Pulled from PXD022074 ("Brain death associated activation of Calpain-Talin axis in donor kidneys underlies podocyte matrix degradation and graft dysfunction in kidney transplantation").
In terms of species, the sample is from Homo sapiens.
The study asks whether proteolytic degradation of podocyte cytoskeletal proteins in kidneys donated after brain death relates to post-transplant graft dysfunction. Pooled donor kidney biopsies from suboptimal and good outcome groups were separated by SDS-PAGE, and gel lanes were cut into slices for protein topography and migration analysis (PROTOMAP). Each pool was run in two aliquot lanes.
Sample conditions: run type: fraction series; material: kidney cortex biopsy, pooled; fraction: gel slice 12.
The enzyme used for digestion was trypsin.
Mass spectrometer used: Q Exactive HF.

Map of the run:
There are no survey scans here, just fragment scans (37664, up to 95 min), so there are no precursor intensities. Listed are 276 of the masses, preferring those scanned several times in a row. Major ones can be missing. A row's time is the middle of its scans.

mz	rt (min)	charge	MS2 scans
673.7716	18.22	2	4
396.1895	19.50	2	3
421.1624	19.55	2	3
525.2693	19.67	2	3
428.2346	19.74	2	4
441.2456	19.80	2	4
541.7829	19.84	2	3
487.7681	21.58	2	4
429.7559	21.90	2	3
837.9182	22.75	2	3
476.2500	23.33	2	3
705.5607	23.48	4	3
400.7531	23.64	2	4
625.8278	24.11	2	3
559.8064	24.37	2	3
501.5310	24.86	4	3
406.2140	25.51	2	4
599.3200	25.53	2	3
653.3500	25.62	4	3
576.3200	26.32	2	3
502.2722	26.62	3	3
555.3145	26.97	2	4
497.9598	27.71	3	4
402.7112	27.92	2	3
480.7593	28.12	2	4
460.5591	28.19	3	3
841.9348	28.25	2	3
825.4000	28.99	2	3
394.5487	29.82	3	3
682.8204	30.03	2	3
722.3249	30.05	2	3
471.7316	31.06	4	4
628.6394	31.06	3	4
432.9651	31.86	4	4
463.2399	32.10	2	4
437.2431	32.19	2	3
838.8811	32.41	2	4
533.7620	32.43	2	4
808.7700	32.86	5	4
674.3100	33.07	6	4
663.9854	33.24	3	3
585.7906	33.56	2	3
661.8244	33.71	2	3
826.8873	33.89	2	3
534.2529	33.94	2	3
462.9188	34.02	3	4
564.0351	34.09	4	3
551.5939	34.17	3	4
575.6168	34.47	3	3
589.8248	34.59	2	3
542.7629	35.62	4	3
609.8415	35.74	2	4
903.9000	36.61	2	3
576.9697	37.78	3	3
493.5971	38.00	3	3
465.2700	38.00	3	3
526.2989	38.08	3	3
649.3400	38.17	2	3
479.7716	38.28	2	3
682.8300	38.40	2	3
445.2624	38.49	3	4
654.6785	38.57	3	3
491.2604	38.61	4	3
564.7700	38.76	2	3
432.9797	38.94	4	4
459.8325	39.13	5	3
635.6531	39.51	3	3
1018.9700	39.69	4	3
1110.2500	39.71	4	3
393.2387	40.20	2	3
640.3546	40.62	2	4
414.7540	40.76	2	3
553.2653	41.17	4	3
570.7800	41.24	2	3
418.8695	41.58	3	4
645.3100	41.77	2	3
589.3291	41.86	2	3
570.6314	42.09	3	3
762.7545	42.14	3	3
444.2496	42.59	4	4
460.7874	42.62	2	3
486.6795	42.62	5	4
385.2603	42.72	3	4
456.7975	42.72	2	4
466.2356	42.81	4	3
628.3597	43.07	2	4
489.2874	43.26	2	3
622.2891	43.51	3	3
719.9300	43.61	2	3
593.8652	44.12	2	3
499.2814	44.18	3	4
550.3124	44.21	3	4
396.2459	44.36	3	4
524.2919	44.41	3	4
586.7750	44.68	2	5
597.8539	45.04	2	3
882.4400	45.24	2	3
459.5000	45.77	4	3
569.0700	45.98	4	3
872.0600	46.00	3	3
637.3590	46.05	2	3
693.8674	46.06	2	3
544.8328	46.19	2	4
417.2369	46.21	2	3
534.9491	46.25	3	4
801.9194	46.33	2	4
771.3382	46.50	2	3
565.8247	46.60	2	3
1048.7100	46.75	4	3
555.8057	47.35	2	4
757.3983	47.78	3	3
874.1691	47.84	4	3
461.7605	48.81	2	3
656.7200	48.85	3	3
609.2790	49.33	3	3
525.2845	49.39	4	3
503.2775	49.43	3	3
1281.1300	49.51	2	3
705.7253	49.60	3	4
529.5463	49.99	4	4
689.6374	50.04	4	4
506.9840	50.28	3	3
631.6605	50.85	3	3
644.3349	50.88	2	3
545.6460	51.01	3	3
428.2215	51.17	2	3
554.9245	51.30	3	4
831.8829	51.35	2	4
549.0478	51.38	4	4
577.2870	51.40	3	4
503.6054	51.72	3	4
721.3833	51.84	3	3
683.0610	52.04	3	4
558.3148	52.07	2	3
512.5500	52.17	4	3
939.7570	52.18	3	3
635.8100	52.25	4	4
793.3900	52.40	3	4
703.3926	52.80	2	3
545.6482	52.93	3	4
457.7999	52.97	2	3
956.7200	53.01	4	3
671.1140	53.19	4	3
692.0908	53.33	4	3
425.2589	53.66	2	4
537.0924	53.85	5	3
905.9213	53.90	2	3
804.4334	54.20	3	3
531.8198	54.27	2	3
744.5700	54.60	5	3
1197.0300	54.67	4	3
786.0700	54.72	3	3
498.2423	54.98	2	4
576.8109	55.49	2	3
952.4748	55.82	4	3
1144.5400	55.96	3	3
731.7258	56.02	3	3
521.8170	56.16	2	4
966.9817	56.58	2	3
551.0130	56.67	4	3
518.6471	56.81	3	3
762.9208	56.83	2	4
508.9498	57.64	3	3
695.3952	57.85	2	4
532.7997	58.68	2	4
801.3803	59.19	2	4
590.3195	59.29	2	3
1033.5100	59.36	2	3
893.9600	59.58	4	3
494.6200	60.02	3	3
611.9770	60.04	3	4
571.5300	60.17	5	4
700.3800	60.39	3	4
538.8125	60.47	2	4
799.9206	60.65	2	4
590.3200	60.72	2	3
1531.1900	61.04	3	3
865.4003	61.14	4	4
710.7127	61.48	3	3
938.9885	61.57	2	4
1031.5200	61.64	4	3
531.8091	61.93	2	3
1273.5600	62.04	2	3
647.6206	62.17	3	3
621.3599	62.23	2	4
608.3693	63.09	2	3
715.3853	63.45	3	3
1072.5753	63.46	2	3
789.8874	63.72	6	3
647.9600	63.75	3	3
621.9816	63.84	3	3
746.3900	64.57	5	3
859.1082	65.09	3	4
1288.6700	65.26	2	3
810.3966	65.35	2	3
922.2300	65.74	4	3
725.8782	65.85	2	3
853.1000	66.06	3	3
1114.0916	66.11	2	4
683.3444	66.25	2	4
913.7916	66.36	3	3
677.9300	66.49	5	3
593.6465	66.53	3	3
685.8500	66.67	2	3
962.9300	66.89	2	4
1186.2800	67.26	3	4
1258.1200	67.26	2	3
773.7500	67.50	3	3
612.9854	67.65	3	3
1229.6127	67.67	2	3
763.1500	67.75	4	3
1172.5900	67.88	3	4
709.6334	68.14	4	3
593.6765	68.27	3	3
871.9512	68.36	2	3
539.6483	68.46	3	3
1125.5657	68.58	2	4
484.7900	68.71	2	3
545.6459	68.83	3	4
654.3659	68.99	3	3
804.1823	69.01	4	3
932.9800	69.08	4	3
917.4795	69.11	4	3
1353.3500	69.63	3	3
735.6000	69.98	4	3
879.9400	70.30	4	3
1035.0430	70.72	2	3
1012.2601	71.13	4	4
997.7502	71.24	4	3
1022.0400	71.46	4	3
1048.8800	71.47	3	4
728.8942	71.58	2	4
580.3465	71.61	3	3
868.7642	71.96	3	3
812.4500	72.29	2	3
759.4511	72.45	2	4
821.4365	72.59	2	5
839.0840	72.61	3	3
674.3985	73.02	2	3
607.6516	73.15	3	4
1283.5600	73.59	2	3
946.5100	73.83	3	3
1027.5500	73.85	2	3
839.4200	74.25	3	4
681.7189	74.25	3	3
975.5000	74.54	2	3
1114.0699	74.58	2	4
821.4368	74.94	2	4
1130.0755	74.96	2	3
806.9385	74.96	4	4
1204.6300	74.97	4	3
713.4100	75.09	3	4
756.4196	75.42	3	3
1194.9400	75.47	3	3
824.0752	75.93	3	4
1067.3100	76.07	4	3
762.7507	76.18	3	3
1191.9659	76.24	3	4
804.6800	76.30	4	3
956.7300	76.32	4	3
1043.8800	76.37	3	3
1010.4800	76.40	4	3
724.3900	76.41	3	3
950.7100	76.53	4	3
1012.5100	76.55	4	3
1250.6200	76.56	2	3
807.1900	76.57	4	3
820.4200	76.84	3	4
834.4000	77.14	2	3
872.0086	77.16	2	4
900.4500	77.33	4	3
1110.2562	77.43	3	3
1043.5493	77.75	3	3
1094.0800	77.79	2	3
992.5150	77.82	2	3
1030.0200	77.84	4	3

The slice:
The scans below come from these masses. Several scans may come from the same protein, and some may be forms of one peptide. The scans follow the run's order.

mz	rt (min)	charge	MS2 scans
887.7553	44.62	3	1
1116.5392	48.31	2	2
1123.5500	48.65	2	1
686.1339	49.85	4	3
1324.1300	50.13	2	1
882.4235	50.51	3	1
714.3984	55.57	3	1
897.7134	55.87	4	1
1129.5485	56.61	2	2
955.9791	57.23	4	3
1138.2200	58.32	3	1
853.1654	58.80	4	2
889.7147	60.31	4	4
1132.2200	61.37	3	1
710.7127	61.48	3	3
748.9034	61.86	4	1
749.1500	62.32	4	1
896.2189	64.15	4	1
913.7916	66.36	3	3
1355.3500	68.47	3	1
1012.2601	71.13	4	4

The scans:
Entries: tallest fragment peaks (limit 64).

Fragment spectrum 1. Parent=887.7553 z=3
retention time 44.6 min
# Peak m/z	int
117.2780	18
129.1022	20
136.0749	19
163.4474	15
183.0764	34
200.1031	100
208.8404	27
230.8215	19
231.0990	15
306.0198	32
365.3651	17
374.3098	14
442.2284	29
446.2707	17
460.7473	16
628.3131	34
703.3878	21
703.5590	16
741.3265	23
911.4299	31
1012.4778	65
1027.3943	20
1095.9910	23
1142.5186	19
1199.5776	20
Top hit: AQTGLDIRESYGQTETGLTC[Carbamidomethyl]M[Oxidation]VSK
Posterior probability: 60%
Identified fragments: 741.3265 -> y6, 911.4299 -> y8, 1012.4778 -> y9, 1095.9910 -> y19++, 200.1031 -> b2, 129.1022 -> y1-H2O, 183.0764 -> b2-NH3, 231.0990 -> int TE, 136.0749 -> immonium Y

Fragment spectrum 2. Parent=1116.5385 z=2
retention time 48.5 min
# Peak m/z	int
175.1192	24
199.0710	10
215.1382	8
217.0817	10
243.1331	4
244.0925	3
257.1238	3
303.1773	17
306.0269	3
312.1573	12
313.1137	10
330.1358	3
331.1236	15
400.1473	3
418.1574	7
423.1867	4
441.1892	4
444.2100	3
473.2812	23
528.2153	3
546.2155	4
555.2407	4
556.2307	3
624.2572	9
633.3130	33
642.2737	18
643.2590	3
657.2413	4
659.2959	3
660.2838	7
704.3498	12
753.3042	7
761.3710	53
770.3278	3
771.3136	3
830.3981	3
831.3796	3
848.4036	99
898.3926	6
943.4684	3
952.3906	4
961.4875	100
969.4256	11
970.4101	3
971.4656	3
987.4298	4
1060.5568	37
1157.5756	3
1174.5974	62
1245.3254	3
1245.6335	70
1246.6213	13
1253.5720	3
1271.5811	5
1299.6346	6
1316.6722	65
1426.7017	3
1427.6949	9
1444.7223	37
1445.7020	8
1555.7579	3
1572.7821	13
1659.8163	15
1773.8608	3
Top hit: ELSENSQQAANVLSGAC[Carbamidomethyl]GLQR
Posterior probability: 99%
Identified fragments: 175.1192 -> y1, 303.1773 -> y2, 473.2812 -> y4, 633.3130 -> y5, 704.3498 -> y6, 761.3710 -> y7, 848.4036 -> y8, 961.4875 -> y9, 1060.5568 -> y10, 1174.5974 -> y11, 1245.6335 -> y12, 1316.6722 -> y13, 1444.7223 -> y14, 1572.7821 -> y15, 1659.8163 -> y16, 1773.8608 -> y17, 243.1331 -> b2, 660.2838 -> b6, 987.4298 -> b9, 1271.5811 -> b12, 830.3981 -> y8-H2O, 831.3796 -> y8-NH3, 943.4684 -> y9-H2O, 1157.5756 -> y11-NH3, 1299.6346 -> y13-NH3, 1427.6949 -> y14-NH3, 1555.7579 -> y15-NH3, 312.1573 -> b3-H2O, 555.2407 -> b5-H2O, 642.2737 -> b6-H2O, 643.2590 -> b6-NH3, 770.3278 -> b7-H2O, 771.3136 -> b7-NH3, 898.3926 -> b8-H2O, 969.4256 -> b9-H2O, 970.4101 -> b9-NH3, 1253.5720 -> b12-H2O, 215.1382 -> a2, 199.0710 -> int SE-H2O, 217.0817 -> int SE, 244.0925 -> int EN, 257.1238 -> int QQ, 313.1137 -> int SEN-H2O, 331.1236 -> int SEN, 418.1574 -> int SENS, 444.2100 -> int LSEN

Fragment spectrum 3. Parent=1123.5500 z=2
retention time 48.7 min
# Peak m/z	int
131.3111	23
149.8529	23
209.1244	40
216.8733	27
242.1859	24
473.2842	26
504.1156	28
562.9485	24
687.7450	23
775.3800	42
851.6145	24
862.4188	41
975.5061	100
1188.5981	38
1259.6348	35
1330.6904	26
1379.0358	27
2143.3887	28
Top hit: ELSENSQQAANVLSGAC[Propionamide]GLQR
Posterior probability: 40%
Identified fragments: 473.2842 -> y4, 775.3800 -> y7, 862.4188 -> y8, 975.5061 -> y9, 1188.5981 -> y11, 1259.6348 -> y12, 1330.6904 -> y13

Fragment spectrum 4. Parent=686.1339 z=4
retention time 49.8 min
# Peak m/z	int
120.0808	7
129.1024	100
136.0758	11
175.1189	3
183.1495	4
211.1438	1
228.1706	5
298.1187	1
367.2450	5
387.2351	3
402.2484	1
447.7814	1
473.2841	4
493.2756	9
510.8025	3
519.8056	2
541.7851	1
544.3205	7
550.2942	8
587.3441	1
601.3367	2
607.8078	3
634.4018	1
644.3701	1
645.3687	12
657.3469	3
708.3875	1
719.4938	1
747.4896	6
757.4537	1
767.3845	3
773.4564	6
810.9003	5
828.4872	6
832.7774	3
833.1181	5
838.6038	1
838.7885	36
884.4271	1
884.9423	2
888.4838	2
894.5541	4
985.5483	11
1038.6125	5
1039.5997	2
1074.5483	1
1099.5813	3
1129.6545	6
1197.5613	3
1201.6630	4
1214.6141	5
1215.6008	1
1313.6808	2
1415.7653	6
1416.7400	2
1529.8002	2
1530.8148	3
Top hit: VKPIRPIGIFSGYVDNPDKTAANIR
Posterior probability: 99%
Identified fragments: 175.1189 -> y1, 402.2484 -> y3, 473.2841 -> y4, 544.3205 -> y5, 645.3687 -> y6, 773.4564 -> y7, 387.2351 -> y7++, 888.4838 -> y8, 985.5483 -> y9, 493.2756 -> y9++, 1099.5813 -> y10, 550.2942 -> y10++, 1214.6141 -> y11, 607.8078 -> y11++, 1313.6808 -> y12, 657.3469 -> y12++, 767.3845 -> y14++, 810.9003 -> y15++, 884.4271 -> y16++, 1074.5483 -> y20++, 838.7885 -> y23+++, 228.1706 -> b2, 541.7851 -> y10-NH3++, 211.1438 -> b2-NH3, 367.2450 -> int PIR, 634.4018 -> int PIRPIG, 120.0808 -> immonium F, 136.0758 -> immonium Y

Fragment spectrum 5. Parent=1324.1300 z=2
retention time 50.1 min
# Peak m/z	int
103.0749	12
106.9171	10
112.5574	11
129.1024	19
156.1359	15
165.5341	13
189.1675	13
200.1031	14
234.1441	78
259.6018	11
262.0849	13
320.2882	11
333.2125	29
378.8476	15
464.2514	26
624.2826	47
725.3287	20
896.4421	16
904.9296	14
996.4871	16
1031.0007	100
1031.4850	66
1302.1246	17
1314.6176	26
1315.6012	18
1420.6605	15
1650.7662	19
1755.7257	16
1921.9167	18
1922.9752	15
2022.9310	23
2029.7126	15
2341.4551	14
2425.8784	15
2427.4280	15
Top hit: AQTGLDIRESYGQ[Deamidated]TETGLTC[Carbamidomethyl]MVSK picked at isotope +1
Posterior probability: 85%
Identified fragments: 234.1441 -> y2, 333.2125 -> y3, 464.2514 -> y4, 624.2826 -> y5, 725.3287 -> y6, 996.4871 -> y9, 1031.0007 -> y18++, 200.1031 -> b2, 1420.6605 -> b13, 1650.7662 -> b15, 904.9296 -> b17++, 1921.9167 -> b18, 2022.9310 -> b19, 129.1024 -> y1-H2O, 1314.6176 -> p-H2O++, 262.0849 -> int TC[Carbamidomethyl]

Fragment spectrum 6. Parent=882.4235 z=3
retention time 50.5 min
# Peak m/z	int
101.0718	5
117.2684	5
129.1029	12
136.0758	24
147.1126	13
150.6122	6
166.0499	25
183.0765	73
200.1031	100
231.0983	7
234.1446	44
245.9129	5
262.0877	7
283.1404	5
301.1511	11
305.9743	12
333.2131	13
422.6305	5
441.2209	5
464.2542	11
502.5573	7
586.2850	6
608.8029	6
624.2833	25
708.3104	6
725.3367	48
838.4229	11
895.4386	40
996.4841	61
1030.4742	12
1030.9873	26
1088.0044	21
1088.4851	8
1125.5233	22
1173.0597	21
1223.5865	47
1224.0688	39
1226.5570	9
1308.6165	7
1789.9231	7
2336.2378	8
Top hit: AQTGLDIRESYGQTETGLTC[Carbamidomethyl]MVSK
Posterior probability: 99%
Identified fragments: 147.1126 -> y1, 234.1446 -> y2, 333.2131 -> y3, 464.2542 -> y4, 624.2833 -> y5, 725.3367 -> y6, 838.4229 -> y7, 895.4386 -> y8, 996.4841 -> y9, 1125.5233 -> y10, 1088.0044 -> y19++, 1173.0597 -> y21++, 1223.5865 -> y22++, 200.1031 -> b2, 301.1511 -> b3, 586.2850 -> b6, 129.1029 -> y1-H2O, 708.3104 -> y6-NH3, 183.0765 -> b2-NH3, 283.1404 -> b3-H2O, 608.8029 -> b11-H2O++, 231.0983 -> int TE, 262.0877 -> int TC[Carbamidomethyl], 101.0718 -> immonium Q, 136.0758 -> immonium Y

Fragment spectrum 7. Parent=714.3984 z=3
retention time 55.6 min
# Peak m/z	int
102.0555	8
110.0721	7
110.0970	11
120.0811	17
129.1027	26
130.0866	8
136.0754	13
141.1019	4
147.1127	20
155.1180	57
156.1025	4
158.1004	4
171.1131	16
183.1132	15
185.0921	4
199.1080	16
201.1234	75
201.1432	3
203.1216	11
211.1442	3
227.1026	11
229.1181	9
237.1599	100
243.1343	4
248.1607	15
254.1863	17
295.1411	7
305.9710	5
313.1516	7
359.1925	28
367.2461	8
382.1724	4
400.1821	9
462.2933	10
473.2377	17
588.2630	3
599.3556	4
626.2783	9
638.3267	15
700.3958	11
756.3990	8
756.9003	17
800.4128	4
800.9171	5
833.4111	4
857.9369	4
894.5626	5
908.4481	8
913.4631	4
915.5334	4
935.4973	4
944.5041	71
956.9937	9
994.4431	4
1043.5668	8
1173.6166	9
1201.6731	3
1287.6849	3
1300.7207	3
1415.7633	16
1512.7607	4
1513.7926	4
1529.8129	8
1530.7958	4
Top hit: [Delta:H(2)C(2)]-VKPIRPIGIFSGYVDNPDK
Posterior probability: 35%
Identified fragments: 147.1127 -> y1, 359.1925 -> y3, 473.2377 -> y4, 588.2630 -> y5, 994.4431 -> y9, 944.5041 -> y17++, 254.1863 -> b2, 129.1027 -> y1-H2O, 130.0866 -> y1-NH3, 935.4973 -> y17-H2O++, 237.1599 -> b2-NH3, 367.2461 -> int PIR, 120.0811 -> immonium F, 136.0754 -> immonium Y

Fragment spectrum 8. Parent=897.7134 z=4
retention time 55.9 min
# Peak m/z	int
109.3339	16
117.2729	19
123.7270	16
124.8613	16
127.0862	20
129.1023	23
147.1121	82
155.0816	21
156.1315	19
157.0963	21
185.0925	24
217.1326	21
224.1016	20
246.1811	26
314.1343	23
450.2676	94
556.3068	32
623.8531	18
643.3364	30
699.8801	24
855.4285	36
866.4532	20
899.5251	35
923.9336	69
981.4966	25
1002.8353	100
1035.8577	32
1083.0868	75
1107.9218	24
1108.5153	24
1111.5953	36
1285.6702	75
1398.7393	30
Top hit: IGPSEVENALM[Oxidation]EHPAVVETAVISSPDP[Oxidation]VRGEVVK
Posterior probability: 35%
Identified fragments: 147.1121 -> y1, 246.1811 -> y2, 899.5251 -> y8, 450.2676 -> y8++, 1111.5953 -> y10, 556.3068 -> y10++, 1285.6702 -> y12, 643.3364 -> y12++, 1398.7393 -> y13, 699.8801 -> y13++, 1083.0868 -> y21++, 129.1023 -> y1-H2O, 127.0862 -> int GP-CO, 155.0816 -> int GP, 157.0963 -> int PS-CO, 185.0925 -> int PS, 314.1343 -> int PSE

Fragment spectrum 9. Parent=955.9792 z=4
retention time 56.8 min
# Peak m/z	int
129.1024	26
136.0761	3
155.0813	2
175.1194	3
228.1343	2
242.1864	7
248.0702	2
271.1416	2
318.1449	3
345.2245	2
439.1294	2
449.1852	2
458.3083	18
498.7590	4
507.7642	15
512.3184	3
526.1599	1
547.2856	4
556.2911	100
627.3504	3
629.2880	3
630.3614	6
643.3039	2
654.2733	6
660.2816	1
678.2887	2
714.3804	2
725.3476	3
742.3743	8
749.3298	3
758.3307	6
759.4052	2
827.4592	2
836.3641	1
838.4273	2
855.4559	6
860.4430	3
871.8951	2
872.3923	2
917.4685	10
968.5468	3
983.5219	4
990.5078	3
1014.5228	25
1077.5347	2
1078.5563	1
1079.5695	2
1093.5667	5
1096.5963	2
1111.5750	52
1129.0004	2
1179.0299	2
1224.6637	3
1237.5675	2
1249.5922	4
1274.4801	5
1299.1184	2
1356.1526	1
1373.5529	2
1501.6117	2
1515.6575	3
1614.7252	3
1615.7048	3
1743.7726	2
Top hit: IKPGYMGTAASC[Carbamidomethyl]YDVQIIDDKGNVLPPGTEGDIGIR
Posterior probability: 98%
Identified fragments: 175.1194 -> y1, 345.2245 -> y3, 458.3083 -> y4, 630.3614 -> y6, 759.4052 -> y7, 860.4430 -> y8, 917.4685 -> y9, 1014.5228 -> y10, 507.7642 -> y10++, 1111.5750 -> y11, 556.2911 -> y11++, 1224.6637 -> y12, 983.5219 -> y19++, 242.1864 -> b2, 990.5078 -> b10, 1077.5347 -> b11, 1237.5675 -> b12, 1515.6575 -> b14, 758.3307 -> b14++, 1614.7252 -> b15, 871.8951 -> b16++, 1249.5922 -> b23++, 1299.1184 -> b24++, 742.3743 -> y7-NH3, 498.7590 -> y10-H2O++, 1093.5667 -> y11-H2O, 547.2856 -> y11-H2O++, 749.3298 -> b14-H2O++, 155.0813 -> int PG, 228.1343 -> int VQ, 248.0702 -> int SC[Carbamidomethyl], 271.1416 -> int GNV, 318.1449 -> int PGY, 439.1294 -> int C[Carbamidomethyl]YD, 449.1852 -> int PGYM, 526.1599 -> int SC[Carbamidomethyl]YD, 136.0761 -> immonium Y, 872.3923 -> b16++ isotope

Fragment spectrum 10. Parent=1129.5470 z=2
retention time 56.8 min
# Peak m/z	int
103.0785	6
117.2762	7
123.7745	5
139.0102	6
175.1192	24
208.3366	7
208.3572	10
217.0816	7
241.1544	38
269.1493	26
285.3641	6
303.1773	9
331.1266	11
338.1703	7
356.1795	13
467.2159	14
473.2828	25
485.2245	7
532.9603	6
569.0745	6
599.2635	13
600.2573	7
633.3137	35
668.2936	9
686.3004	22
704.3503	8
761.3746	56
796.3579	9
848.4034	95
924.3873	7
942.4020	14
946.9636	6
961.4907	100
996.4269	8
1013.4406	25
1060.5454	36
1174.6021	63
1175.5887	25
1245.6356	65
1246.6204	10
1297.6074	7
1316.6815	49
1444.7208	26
Compared with scan 2, the neutral mass is about 26.02 Da heavier. Shared peaks include scan 2's y7, y8, y9, y10, y11, y12, y13 and y14. Moved by the same mass: scan 2's b2 to 269.1493, b6 to 686.3004, b9 to 1013.4406, b12 to 1297.6074.
Top hit: [Delta:H(2)C(2)]-ELSENSQQAANVLSGAC[Carbamidomethyl]GLQR
Posterior probability: 90%
Identified fragments: 175.1192 -> y1, 303.1773 -> y2, 473.2828 -> y4, 633.3137 -> y5, 704.3503 -> y6, 761.3746 -> y7, 848.4034 -> y8, 961.4907 -> y9, 1060.5454 -> y10, 1174.6021 -> y11, 1245.6356 -> y12, 1316.6815 -> y13, 1444.7208 -> y14, 269.1493 -> b2, 356.1795 -> b3, 485.2245 -> b4, 599.2635 -> b5, 686.3004 -> b6, 942.4020 -> b8, 1013.4406 -> b9, 1297.6074 -> b12, 338.1703 -> b3-H2O, 467.2159 -> b4-H2O, 668.2936 -> b6-H2O, 796.3579 -> b7-H2O, 996.4269 -> b9-NH3, 241.1544 -> a2, 217.0816 -> int SE, 331.1266 -> int SEN

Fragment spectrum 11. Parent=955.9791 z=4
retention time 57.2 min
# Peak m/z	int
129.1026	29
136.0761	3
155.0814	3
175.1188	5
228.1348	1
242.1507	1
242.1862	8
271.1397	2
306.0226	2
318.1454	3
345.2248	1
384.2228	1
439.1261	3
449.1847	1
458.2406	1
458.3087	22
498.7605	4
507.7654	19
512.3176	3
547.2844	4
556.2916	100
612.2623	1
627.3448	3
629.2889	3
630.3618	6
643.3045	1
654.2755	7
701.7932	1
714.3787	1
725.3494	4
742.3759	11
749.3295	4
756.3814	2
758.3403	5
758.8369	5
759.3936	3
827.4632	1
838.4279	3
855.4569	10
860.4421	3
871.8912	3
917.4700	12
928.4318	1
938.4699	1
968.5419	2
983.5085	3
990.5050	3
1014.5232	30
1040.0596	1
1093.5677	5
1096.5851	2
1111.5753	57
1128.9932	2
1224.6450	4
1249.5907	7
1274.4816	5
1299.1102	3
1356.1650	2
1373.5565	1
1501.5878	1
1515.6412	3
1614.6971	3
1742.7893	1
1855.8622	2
Same precursor as scan 9 and at about the same time. The peaks in common include scan 9's y8, y9, y10, y10++, y11, y11++, y12 and y19++.
Top hit: IKPGYMGTAASC[Carbamidomethyl]YDVQIIDDKGNVLPPGTEGDIGIR
Posterior probability: 90%
Identified fragments: 175.1188 -> y1, 345.2248 -> y3, 458.3087 -> y4, 630.3618 -> y6, 759.3936 -> y7, 860.4421 -> y8, 917.4700 -> y9, 1014.5232 -> y10, 507.7654 -> y10++, 1111.5753 -> y11, 556.2916 -> y11++, 1224.6450 -> y12, 983.5085 -> y19++, 1040.0596 -> y20++, 242.1862 -> b2, 990.5050 -> b10, 1515.6412 -> b14, 758.3403 -> b14++, 1742.7893 -> b16, 871.8912 -> b16++, 1855.8622 -> b17, 928.4318 -> b17++, 1249.5907 -> b23++, 1299.1102 -> b24++, 742.3759 -> y7-NH3, 498.7605 -> y10-H2O++, 1093.5677 -> y11-H2O, 547.2844 -> y11-H2O++, 749.3295 -> b14-H2O++, 155.0814 -> int PG, 228.1348 -> int VQ, 242.1507 -> int QI, 271.1397 -> int GNV, 318.1454 -> int PGY, 384.2228 -> int GNVL, 439.1261 -> int C[Carbamidomethyl]YD, 449.1847 -> int PGYM, 136.0761 -> immonium Y, 758.8369 -> b14++ isotope

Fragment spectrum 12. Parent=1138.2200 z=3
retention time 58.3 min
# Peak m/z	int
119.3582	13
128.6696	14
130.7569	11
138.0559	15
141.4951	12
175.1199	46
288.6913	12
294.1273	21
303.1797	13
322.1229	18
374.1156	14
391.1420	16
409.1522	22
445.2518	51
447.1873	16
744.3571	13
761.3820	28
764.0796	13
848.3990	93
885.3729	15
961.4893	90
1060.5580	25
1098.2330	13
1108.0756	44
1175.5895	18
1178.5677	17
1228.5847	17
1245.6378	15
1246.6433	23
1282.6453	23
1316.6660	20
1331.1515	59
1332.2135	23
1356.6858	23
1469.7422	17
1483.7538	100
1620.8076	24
Top hit: GKELM[Oxidation]WNFRELSENSQQAANVLSGAC[Carbamidomethyl]GLQR picked at isotope +3
Posterior probability: 55%
Could also be: GKELM[Oxidation]WNFRELSEN[Deamidated]SQQAANVLSGAC[Carbamidomethyl]GLQR picked at isotope +2, probability 10%; GKELMW[Oxidation]NFRELSENSQQAANVLSGAC[Carbamidomethyl]GLQR picked at isotope +3, probability 10%
Identified fragments under the best match: 175.1199 -> y1, 303.1797 -> y2, 761.3820 -> y7, 848.3990 -> y8, 961.4893 -> y9, 1060.5580 -> y10, 1245.6378 -> y12, 1316.6660 -> y13, 1178.5677 -> b9, 744.3571 -> y7-NH3, 1246.6433 -> y12 isotope

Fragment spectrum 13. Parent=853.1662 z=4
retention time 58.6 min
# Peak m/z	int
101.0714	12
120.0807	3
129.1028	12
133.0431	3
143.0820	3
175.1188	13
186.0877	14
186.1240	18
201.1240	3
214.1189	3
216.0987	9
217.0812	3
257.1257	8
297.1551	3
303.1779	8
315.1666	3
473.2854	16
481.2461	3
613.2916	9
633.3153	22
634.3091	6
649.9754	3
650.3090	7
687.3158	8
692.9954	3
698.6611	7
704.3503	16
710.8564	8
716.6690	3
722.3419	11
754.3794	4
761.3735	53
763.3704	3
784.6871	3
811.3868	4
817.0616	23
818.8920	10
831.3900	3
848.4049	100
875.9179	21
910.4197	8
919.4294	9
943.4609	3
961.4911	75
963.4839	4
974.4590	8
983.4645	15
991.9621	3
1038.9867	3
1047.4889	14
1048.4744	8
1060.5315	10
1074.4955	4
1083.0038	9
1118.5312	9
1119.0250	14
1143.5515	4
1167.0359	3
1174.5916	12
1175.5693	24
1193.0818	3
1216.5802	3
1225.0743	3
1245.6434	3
Relative to scan 2, the neutral mass is about 1177.57 Da heavier. Recurring here: scan 2's y2, y4, y5, y6, y8, y9, y11 and y12.
Top hit: GKELM[Oxidation]WNFRELSENSQQAANVLSGAC[Carbamidomethyl]GLQR
Posterior probability: 99%
Identified fragments: 175.1188 -> y1, 303.1779 -> y2, 473.2854 -> y4, 633.3153 -> y5, 704.3503 -> y6, 848.4049 -> y8, 961.4911 -> y9, 481.2461 -> y9++, 1174.5916 -> y11, 1245.6434 -> y12, 186.1240 -> b2, 315.1666 -> b3, 761.3735 -> b6, 710.8564 -> b11++, 754.3794 -> b12++, 818.8920 -> b13++, 875.9179 -> b14++, 919.4294 -> b15++, 613.2916 -> b15+++, 983.4645 -> b16++, 1047.4889 -> b17++, 698.6611 -> b17+++, 1083.0038 -> b18++, 722.3419 -> b18+++, 1118.5312 -> b19++, 1225.0743 -> b21++, 817.0616 -> b21+++, 687.3158 -> y6-NH3, 831.3900 -> y8-NH3, 297.1551 -> b3-H2O, 910.4197 -> b15-H2O++, 974.4590 -> b16-H2O++, 1038.9867 -> b17-NH3++, 1074.4955 -> b18-NH3++, 1167.0359 -> b20-NH3++, 1216.5802 -> b21-NH3++, 143.0820 -> int AA, 186.0877 -> int AN, 201.1240 -> int LS, 214.1189 -> int NV, 216.0987 -> int SQ, 217.0812 -> int SE, 257.1257 -> int QQ, 101.0714 -> immonium Q, 120.0807 -> immonium F, 133.0431 -> immonium C(cam), 1119.0250 -> b19++ isotope

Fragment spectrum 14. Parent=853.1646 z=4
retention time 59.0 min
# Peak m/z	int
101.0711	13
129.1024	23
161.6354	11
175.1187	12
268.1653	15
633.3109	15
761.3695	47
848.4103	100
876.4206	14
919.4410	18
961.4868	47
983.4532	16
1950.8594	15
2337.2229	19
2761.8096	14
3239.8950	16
The same precursor as scan 13 and at about the same time. Shared peaks include scan 13's b6, b15++, b16++, y1, y5, y8 and y9.
Top hit: GKELM[Oxidation]WNFRELSENSQQAANVLSGAC[Carbamidomethyl]GLQR
Posterior probability: 60%
Identified fragments: 175.1187 -> y1, 633.3109 -> y5, 848.4103 -> y8, 961.4868 -> y9, 761.3695 -> b6, 919.4410 -> b15++, 983.4532 -> b16++, 101.0711 -> immonium Q

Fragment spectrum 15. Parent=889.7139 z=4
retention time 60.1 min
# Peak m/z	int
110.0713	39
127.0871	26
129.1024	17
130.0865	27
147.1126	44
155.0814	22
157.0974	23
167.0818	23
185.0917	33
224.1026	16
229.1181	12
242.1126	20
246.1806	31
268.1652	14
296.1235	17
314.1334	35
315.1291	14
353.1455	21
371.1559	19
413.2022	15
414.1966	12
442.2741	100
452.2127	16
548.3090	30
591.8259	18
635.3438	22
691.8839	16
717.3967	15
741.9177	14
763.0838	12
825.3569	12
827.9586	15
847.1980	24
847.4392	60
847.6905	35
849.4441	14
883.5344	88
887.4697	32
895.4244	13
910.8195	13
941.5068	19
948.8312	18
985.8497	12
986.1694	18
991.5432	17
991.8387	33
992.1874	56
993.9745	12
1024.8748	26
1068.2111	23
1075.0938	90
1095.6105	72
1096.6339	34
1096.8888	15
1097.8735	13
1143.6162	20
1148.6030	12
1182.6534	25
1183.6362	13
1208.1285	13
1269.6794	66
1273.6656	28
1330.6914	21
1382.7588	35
Top hit: IGPSEVENALMEHPAVVETAVISSPDPVRGEVVK
Posterior probability: 99%
Identified fragments: 147.1126 -> y1, 246.1806 -> y2, 883.5344 -> y8, 442.2741 -> y8++, 1095.6105 -> y10, 548.3090 -> y10++, 1182.6534 -> y11, 591.8259 -> y11++, 1269.6794 -> y12, 635.3438 -> y12++, 1382.7588 -> y13, 691.8839 -> y13++, 941.5068 -> y18++, 1075.0938 -> y21++, 1143.6162 -> y22++, 1273.6656 -> y24++, 849.4441 -> y24+++, 910.8195 -> y26+++, 948.8312 -> y27+++, 991.8387 -> y28+++, 1024.8748 -> y29+++, 1096.8888 -> y31+++, 268.1652 -> b3, 129.1024 -> y1-H2O, 130.0865 -> y1-NH3, 993.9745 -> b19-NH3++, 127.0871 -> int GP-CO, 155.0814 -> int GP, 157.0974 -> int PS-CO, 167.0818 -> int PS-H2O, 185.0917 -> int PS, 224.1026 -> int GPS-H2O, 229.1181 -> int EV, 242.1126 -> int GPS, 296.1235 -> int PSE-H2O, 314.1334 -> int PSE, 315.1291 -> int ENA, 371.1559 -> int GPSE, 413.2022 -> int PSEV, 414.1966 -> int VENA, 110.0713 -> immonium H

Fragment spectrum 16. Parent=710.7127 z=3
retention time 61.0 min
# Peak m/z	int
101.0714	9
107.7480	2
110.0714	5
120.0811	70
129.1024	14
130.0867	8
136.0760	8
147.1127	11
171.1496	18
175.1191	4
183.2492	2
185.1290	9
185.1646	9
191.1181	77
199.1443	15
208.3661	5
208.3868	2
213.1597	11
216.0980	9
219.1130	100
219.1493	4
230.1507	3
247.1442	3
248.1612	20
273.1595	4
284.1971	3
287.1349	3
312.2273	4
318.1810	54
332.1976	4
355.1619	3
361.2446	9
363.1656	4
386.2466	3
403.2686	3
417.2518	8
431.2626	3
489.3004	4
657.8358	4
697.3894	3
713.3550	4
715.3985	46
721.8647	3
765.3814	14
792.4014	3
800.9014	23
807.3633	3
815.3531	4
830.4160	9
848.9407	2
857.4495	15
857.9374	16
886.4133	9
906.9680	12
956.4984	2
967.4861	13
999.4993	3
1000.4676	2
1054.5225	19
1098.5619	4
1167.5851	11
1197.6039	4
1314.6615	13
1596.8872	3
Top hit: AFVVLASQFLSHDPEQLTK
Posterior probability: 99%
Identified fragments: 147.1127 -> y1, 248.1612 -> y2, 361.2446 -> y3, 489.3004 -> y4, 715.3985 -> y6, 830.4160 -> y7, 967.4861 -> y8, 1054.5225 -> y9, 1167.5851 -> y10, 1314.6615 -> y11, 657.8358 -> y11++, 721.8647 -> y12++, 765.3814 -> y13++, 800.9014 -> y14++, 857.4495 -> y15++, 906.9680 -> y16++, 956.4984 -> y17++, 219.1130 -> b2, 318.1810 -> b3, 417.2518 -> b4, 129.1024 -> y1-H2O, 130.0867 -> y1-NH3, 230.1507 -> y2-H2O, 697.3894 -> y6-H2O, 713.3550 -> y12-NH3++, 792.4014 -> y14-NH3++, 848.9407 -> y15-NH3++, 191.1181 -> a2, 171.1496 -> int VV-CO, 185.1290 -> int LA, 185.1646 -> int VL-CO, 199.1443 -> int VV, 213.1597 -> int VL, 216.0980 -> int SQ, 219.1493 -> int FV-CO, 247.1442 -> int FV, 284.1971 -> int VLA, 287.1349 -> int ASQ, 312.2273 -> int VVL, 355.1619 -> int PEQ, 363.1656 -> int SQF, 101.0714 -> immonium Q, 110.0714 -> immonium H, 120.0811 -> immonium F

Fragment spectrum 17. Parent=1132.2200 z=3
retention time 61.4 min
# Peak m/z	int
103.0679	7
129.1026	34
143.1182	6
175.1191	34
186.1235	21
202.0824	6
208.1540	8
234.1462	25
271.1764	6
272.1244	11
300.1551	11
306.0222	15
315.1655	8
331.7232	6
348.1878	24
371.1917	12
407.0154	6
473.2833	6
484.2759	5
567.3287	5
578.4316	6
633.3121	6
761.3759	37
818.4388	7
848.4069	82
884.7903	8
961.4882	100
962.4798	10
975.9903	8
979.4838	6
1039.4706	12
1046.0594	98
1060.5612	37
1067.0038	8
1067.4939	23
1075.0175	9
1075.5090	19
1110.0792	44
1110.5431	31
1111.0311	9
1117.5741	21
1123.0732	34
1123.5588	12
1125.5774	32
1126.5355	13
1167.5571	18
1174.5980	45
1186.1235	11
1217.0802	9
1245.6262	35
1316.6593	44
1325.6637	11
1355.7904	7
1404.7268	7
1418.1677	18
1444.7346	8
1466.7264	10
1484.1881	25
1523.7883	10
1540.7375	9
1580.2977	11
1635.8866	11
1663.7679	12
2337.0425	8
Top hit: GKELMWNFRELSENSQQAANVLSGAC[Carbamidomethyl]GLQR picked at isotope +1
Posterior probability: 95%
Identified fragments: 175.1191 -> y1, 473.2833 -> y4, 633.3121 -> y5, 761.3759 -> y7, 848.4069 -> y8, 961.4882 -> y9, 1060.5612 -> y10, 1174.5980 -> y11, 1245.6262 -> y12, 1316.6593 -> y13, 1444.7346 -> y14, 1418.1677 -> y25++, 186.1235 -> b2, 315.1655 -> b3, 1404.7268 -> b11, 1075.0175 -> b18++, 1110.5431 -> b19++, 1167.5571 -> b20++, 1217.0802 -> b21++, 202.0824 -> int NS

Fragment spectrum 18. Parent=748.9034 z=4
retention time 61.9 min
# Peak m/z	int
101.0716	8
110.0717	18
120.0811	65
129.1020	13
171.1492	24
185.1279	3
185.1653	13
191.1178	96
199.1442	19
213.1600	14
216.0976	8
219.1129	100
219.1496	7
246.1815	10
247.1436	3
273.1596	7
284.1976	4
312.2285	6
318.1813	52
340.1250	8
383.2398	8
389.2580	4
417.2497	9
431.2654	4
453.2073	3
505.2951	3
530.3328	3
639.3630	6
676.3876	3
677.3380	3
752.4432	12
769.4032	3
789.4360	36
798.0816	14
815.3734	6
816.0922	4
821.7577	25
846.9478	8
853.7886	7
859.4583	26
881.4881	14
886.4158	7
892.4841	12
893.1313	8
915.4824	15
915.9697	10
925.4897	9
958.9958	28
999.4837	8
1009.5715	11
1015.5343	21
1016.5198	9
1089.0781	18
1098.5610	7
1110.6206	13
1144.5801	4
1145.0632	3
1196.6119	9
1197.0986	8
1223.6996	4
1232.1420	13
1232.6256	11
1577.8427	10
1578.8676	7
Relative to scan 16, the neutral mass is about 862.47 Da heavier. Recurring here: that scan's b2, b3 and b4. Shifted by that mass, divided by the ion's charge: scan 16's y1 to 1009.5715 (y8 here), y2 to 1110.6206 (y9 here), y3 to 1223.6996 (y10 here), y6 to 1577.8427 (y13 here), y11++ to 1089.0781 (y18++ here).
Top hit: AFVVLASQFLSHDPEQLTKELQQHVK
Posterior probability: 99%
Identified fragments: 246.1815 -> y2, 383.2398 -> y3, 639.3630 -> y5, 752.4432 -> y6, 881.4881 -> y7, 1009.5715 -> y8, 505.2951 -> y8++, 1110.6206 -> y9, 1223.6996 -> y10, 676.3876 -> y11++, 1577.8427 -> y13, 789.4360 -> y13++, 846.9478 -> y14++, 915.4824 -> y15++, 958.9958 -> y16++, 1015.5343 -> y17++, 1089.0781 -> y18++, 1196.6119 -> y20++, 798.0816 -> y20+++, 1232.1420 -> y21++, 821.7577 -> y21+++, 859.4583 -> y22+++, 892.4841 -> y23+++, 925.4897 -> y24+++, 219.1129 -> b2, 318.1813 -> b3, 417.2497 -> b4, 530.3328 -> b5, 129.1020 -> y1-H2O, 1144.5801 -> y19-NH3++, 1232.6256 -> b22-H2O++, 191.1178 -> a2, 389.2580 -> a4, 171.1492 -> int VV-CO, 185.1279 -> int LA, 185.1653 -> int VL-CO, 199.1442 -> int VV, 213.1600 -> int VL, 216.0976 -> int SQ, 219.1496 -> int FV-CO, 247.1436 -> int FV, 284.1976 -> int VLA, 312.2285 -> int VVL, 340.1250 -> int SHD, 453.2073 -> int LSHD, 101.0716 -> immonium Q, 110.0717 -> immonium H, 120.0811 -> immonium F

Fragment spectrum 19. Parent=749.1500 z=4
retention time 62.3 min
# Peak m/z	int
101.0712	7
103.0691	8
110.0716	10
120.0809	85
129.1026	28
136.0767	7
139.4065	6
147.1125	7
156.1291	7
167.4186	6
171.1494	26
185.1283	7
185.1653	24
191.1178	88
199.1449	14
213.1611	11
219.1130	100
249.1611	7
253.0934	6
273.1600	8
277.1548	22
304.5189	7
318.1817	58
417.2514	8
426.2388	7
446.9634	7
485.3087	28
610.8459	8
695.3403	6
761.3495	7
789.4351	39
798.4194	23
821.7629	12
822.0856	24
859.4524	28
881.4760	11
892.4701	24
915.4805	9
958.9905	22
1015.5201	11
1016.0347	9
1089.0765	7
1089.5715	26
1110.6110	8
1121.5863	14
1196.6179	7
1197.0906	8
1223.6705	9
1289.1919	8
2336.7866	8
Top hit: AFVVLASQFLSHDPEQLTKELQQHVK picked at isotope +1
Posterior probability: 80%
Could also be: AFVVLASQ[Deamidated]FLSHDPEQLTKELQQHVK, probability 5%
Identified fragments under the best match: 147.1125 -> y1, 881.4760 -> y7, 1110.6110 -> y9, 789.4351 -> y13++, 915.4805 -> y15++, 958.9905 -> y16++, 1015.5201 -> y17++, 1089.0765 -> y18++, 1196.6179 -> y20++, 821.7629 -> y21+++, 859.4524 -> y22+++, 892.4701 -> y23+++, 219.1130 -> b2, 318.1817 -> b3, 417.2514 -> b4, 129.1026 -> y1-H2O, 191.1178 -> a2, 171.1494 -> int VV-CO, 185.1283 -> int LA, 185.1653 -> int VL-CO, 199.1449 -> int VV, 213.1611 -> int VL, 253.0934 -> int HD, 101.0712 -> immonium Q, 110.0716 -> immonium H, 120.0809 -> immonium F, 1089.5715 -> y18++ isotope

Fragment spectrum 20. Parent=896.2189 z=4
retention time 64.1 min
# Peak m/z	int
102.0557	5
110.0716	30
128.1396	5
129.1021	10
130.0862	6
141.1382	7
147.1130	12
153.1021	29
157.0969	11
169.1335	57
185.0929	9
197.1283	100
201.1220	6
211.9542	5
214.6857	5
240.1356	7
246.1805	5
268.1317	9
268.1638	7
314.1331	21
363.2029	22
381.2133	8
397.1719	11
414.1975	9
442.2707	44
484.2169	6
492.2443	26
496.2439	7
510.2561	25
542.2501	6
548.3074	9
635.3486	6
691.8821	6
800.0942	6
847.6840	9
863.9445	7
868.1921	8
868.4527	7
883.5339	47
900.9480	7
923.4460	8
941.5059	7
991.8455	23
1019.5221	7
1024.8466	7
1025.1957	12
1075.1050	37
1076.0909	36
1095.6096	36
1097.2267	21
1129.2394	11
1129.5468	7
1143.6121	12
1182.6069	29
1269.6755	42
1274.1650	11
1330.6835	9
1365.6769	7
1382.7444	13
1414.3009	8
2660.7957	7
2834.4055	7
Top hit: [Delta:H(2)C(2)]-IGPSEVENALMEHPAVVETAVISSPDPVRGEVVK
Posterior probability: 40%
Identified fragments: 147.1130 -> y1, 246.1805 -> y2, 883.5339 -> y8, 442.2707 -> y8++, 1095.6096 -> y10, 548.3074 -> y10++, 1269.6755 -> y12, 635.3486 -> y12++, 1382.7444 -> y13, 691.8821 -> y13++, 941.5059 -> y18++, 1075.1050 -> y21++, 1143.6121 -> y22++, 991.8455 -> y28+++, 1129.2394 -> y32+++, 197.1283 -> b2, 381.2133 -> b4, 510.2561 -> b5, 923.4460 -> b9, 129.1021 -> y1-H2O, 130.0862 -> y1-NH3, 363.2029 -> b4-H2O, 492.2443 -> b5-H2O, 169.1335 -> a2, 157.0969 -> int PS-CO, 185.0929 -> int PS, 201.1220 -> int IS, 268.1638 -> int PAV, 314.1331 -> int PSE, 397.1719 -> int SPDP, 414.1975 -> int VENA, 102.0557 -> immonium E, 110.0716 -> immonium H

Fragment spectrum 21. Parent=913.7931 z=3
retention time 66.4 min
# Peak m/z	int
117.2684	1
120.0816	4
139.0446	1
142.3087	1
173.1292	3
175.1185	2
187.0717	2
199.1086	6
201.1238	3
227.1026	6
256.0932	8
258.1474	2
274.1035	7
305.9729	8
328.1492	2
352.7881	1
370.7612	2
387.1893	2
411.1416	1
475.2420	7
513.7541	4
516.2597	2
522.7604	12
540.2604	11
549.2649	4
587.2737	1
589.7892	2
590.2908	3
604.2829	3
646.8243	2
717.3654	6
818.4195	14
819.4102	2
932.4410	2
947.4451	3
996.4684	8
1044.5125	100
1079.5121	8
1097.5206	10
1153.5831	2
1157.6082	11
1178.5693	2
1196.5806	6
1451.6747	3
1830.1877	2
Top hit: FPHLQNC[Carbamidomethyl]VTVGESLLPETLENWR
Posterior probability: 99%
Identified fragments: 175.1185 -> y1, 475.2420 -> y3, 604.2829 -> y4, 717.3654 -> y5, 818.4195 -> y6, 947.4451 -> y7, 1044.5125 -> y8, 522.7604 -> y8++, 1157.6082 -> y9, 996.4684 -> b8, 1097.5206 -> b9, 549.2649 -> b9++, 1196.5806 -> b10, 513.7541 -> y8-H2O++, 1079.5121 -> b9-H2O, 540.2604 -> b9-H2O++, 1178.5693 -> b10-H2O, 589.7892 -> b10-H2O++, 590.2908 -> b10-NH3++, 1451.6747 -> b13-H2O, 173.1292 -> int VT-CO, 187.0717 -> int GE, 199.1086 -> int PE-CO, 201.1238 -> int VT, 227.1026 -> int PE, 256.0932 -> int GES-H2O, 258.1474 -> int TVG, 274.1035 -> int GES, 328.1492 -> int PET, 387.1893 -> int TVGE, 120.0816 -> immonium F

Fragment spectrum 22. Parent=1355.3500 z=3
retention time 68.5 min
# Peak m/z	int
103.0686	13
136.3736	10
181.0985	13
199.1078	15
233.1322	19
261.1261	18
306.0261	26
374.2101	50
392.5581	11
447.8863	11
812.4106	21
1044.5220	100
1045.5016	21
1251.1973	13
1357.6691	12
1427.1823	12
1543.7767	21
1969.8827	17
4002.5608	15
Top hit: M[Oxidation]LLQQDLSSYKFPHLQNC[Carbamidomethyl]VTVGESLLPETLENWR picked at isotope +2
Posterior probability: 50%
Could also be: M[Oxidation]LLQQDLSSYKFPHLQN[Deamidated]C[Carbamidomethyl]VTVGESLLPETLENWR picked at isotope +1, probability 5%
Identified fragments under the best match: 1044.5220 -> y8, 1543.7767 -> y13, 261.1261 -> b2, 374.2101 -> b3, 233.1322 -> a2

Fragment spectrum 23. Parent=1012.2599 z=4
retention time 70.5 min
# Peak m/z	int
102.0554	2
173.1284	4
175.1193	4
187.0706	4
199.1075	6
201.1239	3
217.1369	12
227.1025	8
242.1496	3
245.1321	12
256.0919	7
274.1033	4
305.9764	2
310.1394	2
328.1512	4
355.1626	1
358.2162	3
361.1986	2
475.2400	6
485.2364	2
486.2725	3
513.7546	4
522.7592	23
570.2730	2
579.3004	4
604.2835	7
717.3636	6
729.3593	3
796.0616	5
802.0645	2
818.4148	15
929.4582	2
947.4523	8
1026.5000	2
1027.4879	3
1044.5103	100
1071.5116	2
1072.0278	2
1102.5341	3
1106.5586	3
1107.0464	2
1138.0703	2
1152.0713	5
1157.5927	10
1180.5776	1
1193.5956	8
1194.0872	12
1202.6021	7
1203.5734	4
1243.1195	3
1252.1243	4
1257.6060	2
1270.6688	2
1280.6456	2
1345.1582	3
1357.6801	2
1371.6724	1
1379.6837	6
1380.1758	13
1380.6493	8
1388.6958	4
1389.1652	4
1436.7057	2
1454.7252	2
Relative to scan 21, this peptide measures about 1306.65 Da heavier. Recurring here: that scan's y3, y4, y5, y6, y7, y8, y8++ and y9. Shifted by that mass, divided by the ion's charge: scan 21's b9++ to 1202.6021 (b20++ here).
Top hit: MLLQQDLSSYKFPHLQNC[Carbamidomethyl]VTVGESLLPETLENWR
Posterior probability: 99%
Identified fragments: 175.1193 -> y1, 361.1986 -> y2, 475.2400 -> y3, 604.2835 -> y4, 717.3636 -> y5, 818.4148 -> y6, 947.4523 -> y7, 1044.5103 -> y8, 522.7592 -> y8++, 1157.5927 -> y9, 579.3004 -> y9++, 1270.6688 -> y10, 1106.5586 -> y28+++, 245.1321 -> b2, 358.2162 -> b3, 486.2725 -> b4, 729.3593 -> b6, 1454.7252 -> b12, 1102.5341 -> b18++, 1152.0713 -> b19++, 1202.6021 -> b20++, 802.0645 -> b20+++, 1252.1243 -> b21++, 1280.6456 -> b22++, 1345.1582 -> b23++, 1026.5000 -> y8-H2O, 1027.4879 -> y8-NH3, 513.7546 -> y8-H2O++, 1193.5956 -> b20-H2O++, 1194.0872 -> b20-NH3++, 1243.1195 -> b21-H2O++, 1379.6837 -> b24-H2O++, 1380.1758 -> b24-NH3++, 217.1369 -> a2, 173.1284 -> int LS-CO, 187.0706 -> int GE, 199.1075 -> int PE-CO, 201.1239 -> int LS, 227.1025 -> int PE, 242.1496 -> int LQ, 256.0919 -> int GES-H2O, 274.1033 -> int GES, 310.1394 -> int PET-H2O, 328.1512 -> int PET, 485.2364 -> int LQQD, 570.2730 -> int PETLE, 102.0554 -> immonium E

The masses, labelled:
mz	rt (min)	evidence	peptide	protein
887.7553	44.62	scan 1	AQTGLDIRESYGQTETGLTC[Carbamidomethyl]M[Oxidation]VSK (uncertain)	ACSM2A, if the peptide is right
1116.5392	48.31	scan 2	ELSENSQQAANVLSGAC[Carbamidomethyl]GLQR	ACSM2A
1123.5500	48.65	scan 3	ELSENSQQAANVLSGAC[Propionamide]GLQR (only a guess)	ACSM2A, if the peptide is right
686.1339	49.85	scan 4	VKPIRPIGIFSGYVDNPDKTAANIR	ACSM2A
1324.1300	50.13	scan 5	AQTGLDIRESYGQ[Deamidated]TETGLTC[Carbamidomethyl]MVSK picked at isotope +1	ACSM2A
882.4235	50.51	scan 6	AQTGLDIRESYGQTETGLTC[Carbamidomethyl]MVSK	ACSM2A
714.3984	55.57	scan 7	[Delta:H(2)C(2)]-VKPIRPIGIFSGYVDNPDK (only a guess)	ACSM2A, if the peptide is right
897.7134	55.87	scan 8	IGPSEVENALM[Oxidation]EHPAVVETAVISSPDP[Oxidation]VRGEVVK (only a guess)	ACSM2A, if the peptide is right
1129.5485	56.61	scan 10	[Delta:H(2)C(2)]-ELSENSQQAANVLSGAC[Carbamidomethyl]GLQR	ACSM2A
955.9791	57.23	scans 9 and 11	IKPGYMGTAASC[Carbamidomethyl]YDVQIIDDKGNVLPPGTEGDIGIR	ACSM2A
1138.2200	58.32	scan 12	GKELM[Oxidation]WNFRELSENSQQAANVLSGAC[Carbamidomethyl]GLQR picked at isotope +3 (uncertain)	ACSM2A, if the peptide is right
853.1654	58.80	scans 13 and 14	GKELM[Oxidation]WNFRELSENSQQAANVLSGAC[Carbamidomethyl]GLQR	ACSM2A
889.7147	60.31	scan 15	IGPSEVENALMEHPAVVETAVISSPDPVRGEVVK	ACSM2A
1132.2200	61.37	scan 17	GKELMWNFRELSENSQQAANVLSGAC[Carbamidomethyl]GLQR picked at isotope +1	ACSM2A
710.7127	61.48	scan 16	AFVVLASQFLSHDPEQLTK	ACSM2A
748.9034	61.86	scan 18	AFVVLASQFLSHDPEQLTKELQQHVK	ACSM2A
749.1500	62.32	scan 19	AFVVLASQFLSHDPEQLTKELQQHVK picked at isotope +1 (uncertain)	ACSM2A
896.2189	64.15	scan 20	[Delta:H(2)C(2)]-IGPSEVENALMEHPAVVETAVISSPDPVRGEVVK (only a guess)	ACSM2A, if the peptide is right
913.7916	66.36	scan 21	FPHLQNC[Carbamidomethyl]VTVGESLLPETLENWR	ACSM2A
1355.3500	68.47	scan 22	M[Oxidation]LLQQDLSSYKFPHLQNC[Carbamidomethyl]VTVGESLLPETLENWR picked at isotope +2 (uncertain)	ACSM2A, if the peptide is right
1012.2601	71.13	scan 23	MLLQQDLSSYKFPHLQNC[Carbamidomethyl]VTVGESLLPETLENWR	ACSM2A

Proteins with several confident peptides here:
- Scans 2, 4, 5, 6, 9, 10, 11, 13, 15, 16, 17, 18, 19, 21 and 23: 10 peptides of Acyl-coenzyme A synthetase ACSM2A, mitochondrial (ACSM2A, Q08AH3). These scans cover residues 76-105, 317-374, 378-438 and 473-532 of its 577 residues. Scans 1, 3, 7, 8, 12, 14, 20 and 22 may belong here too.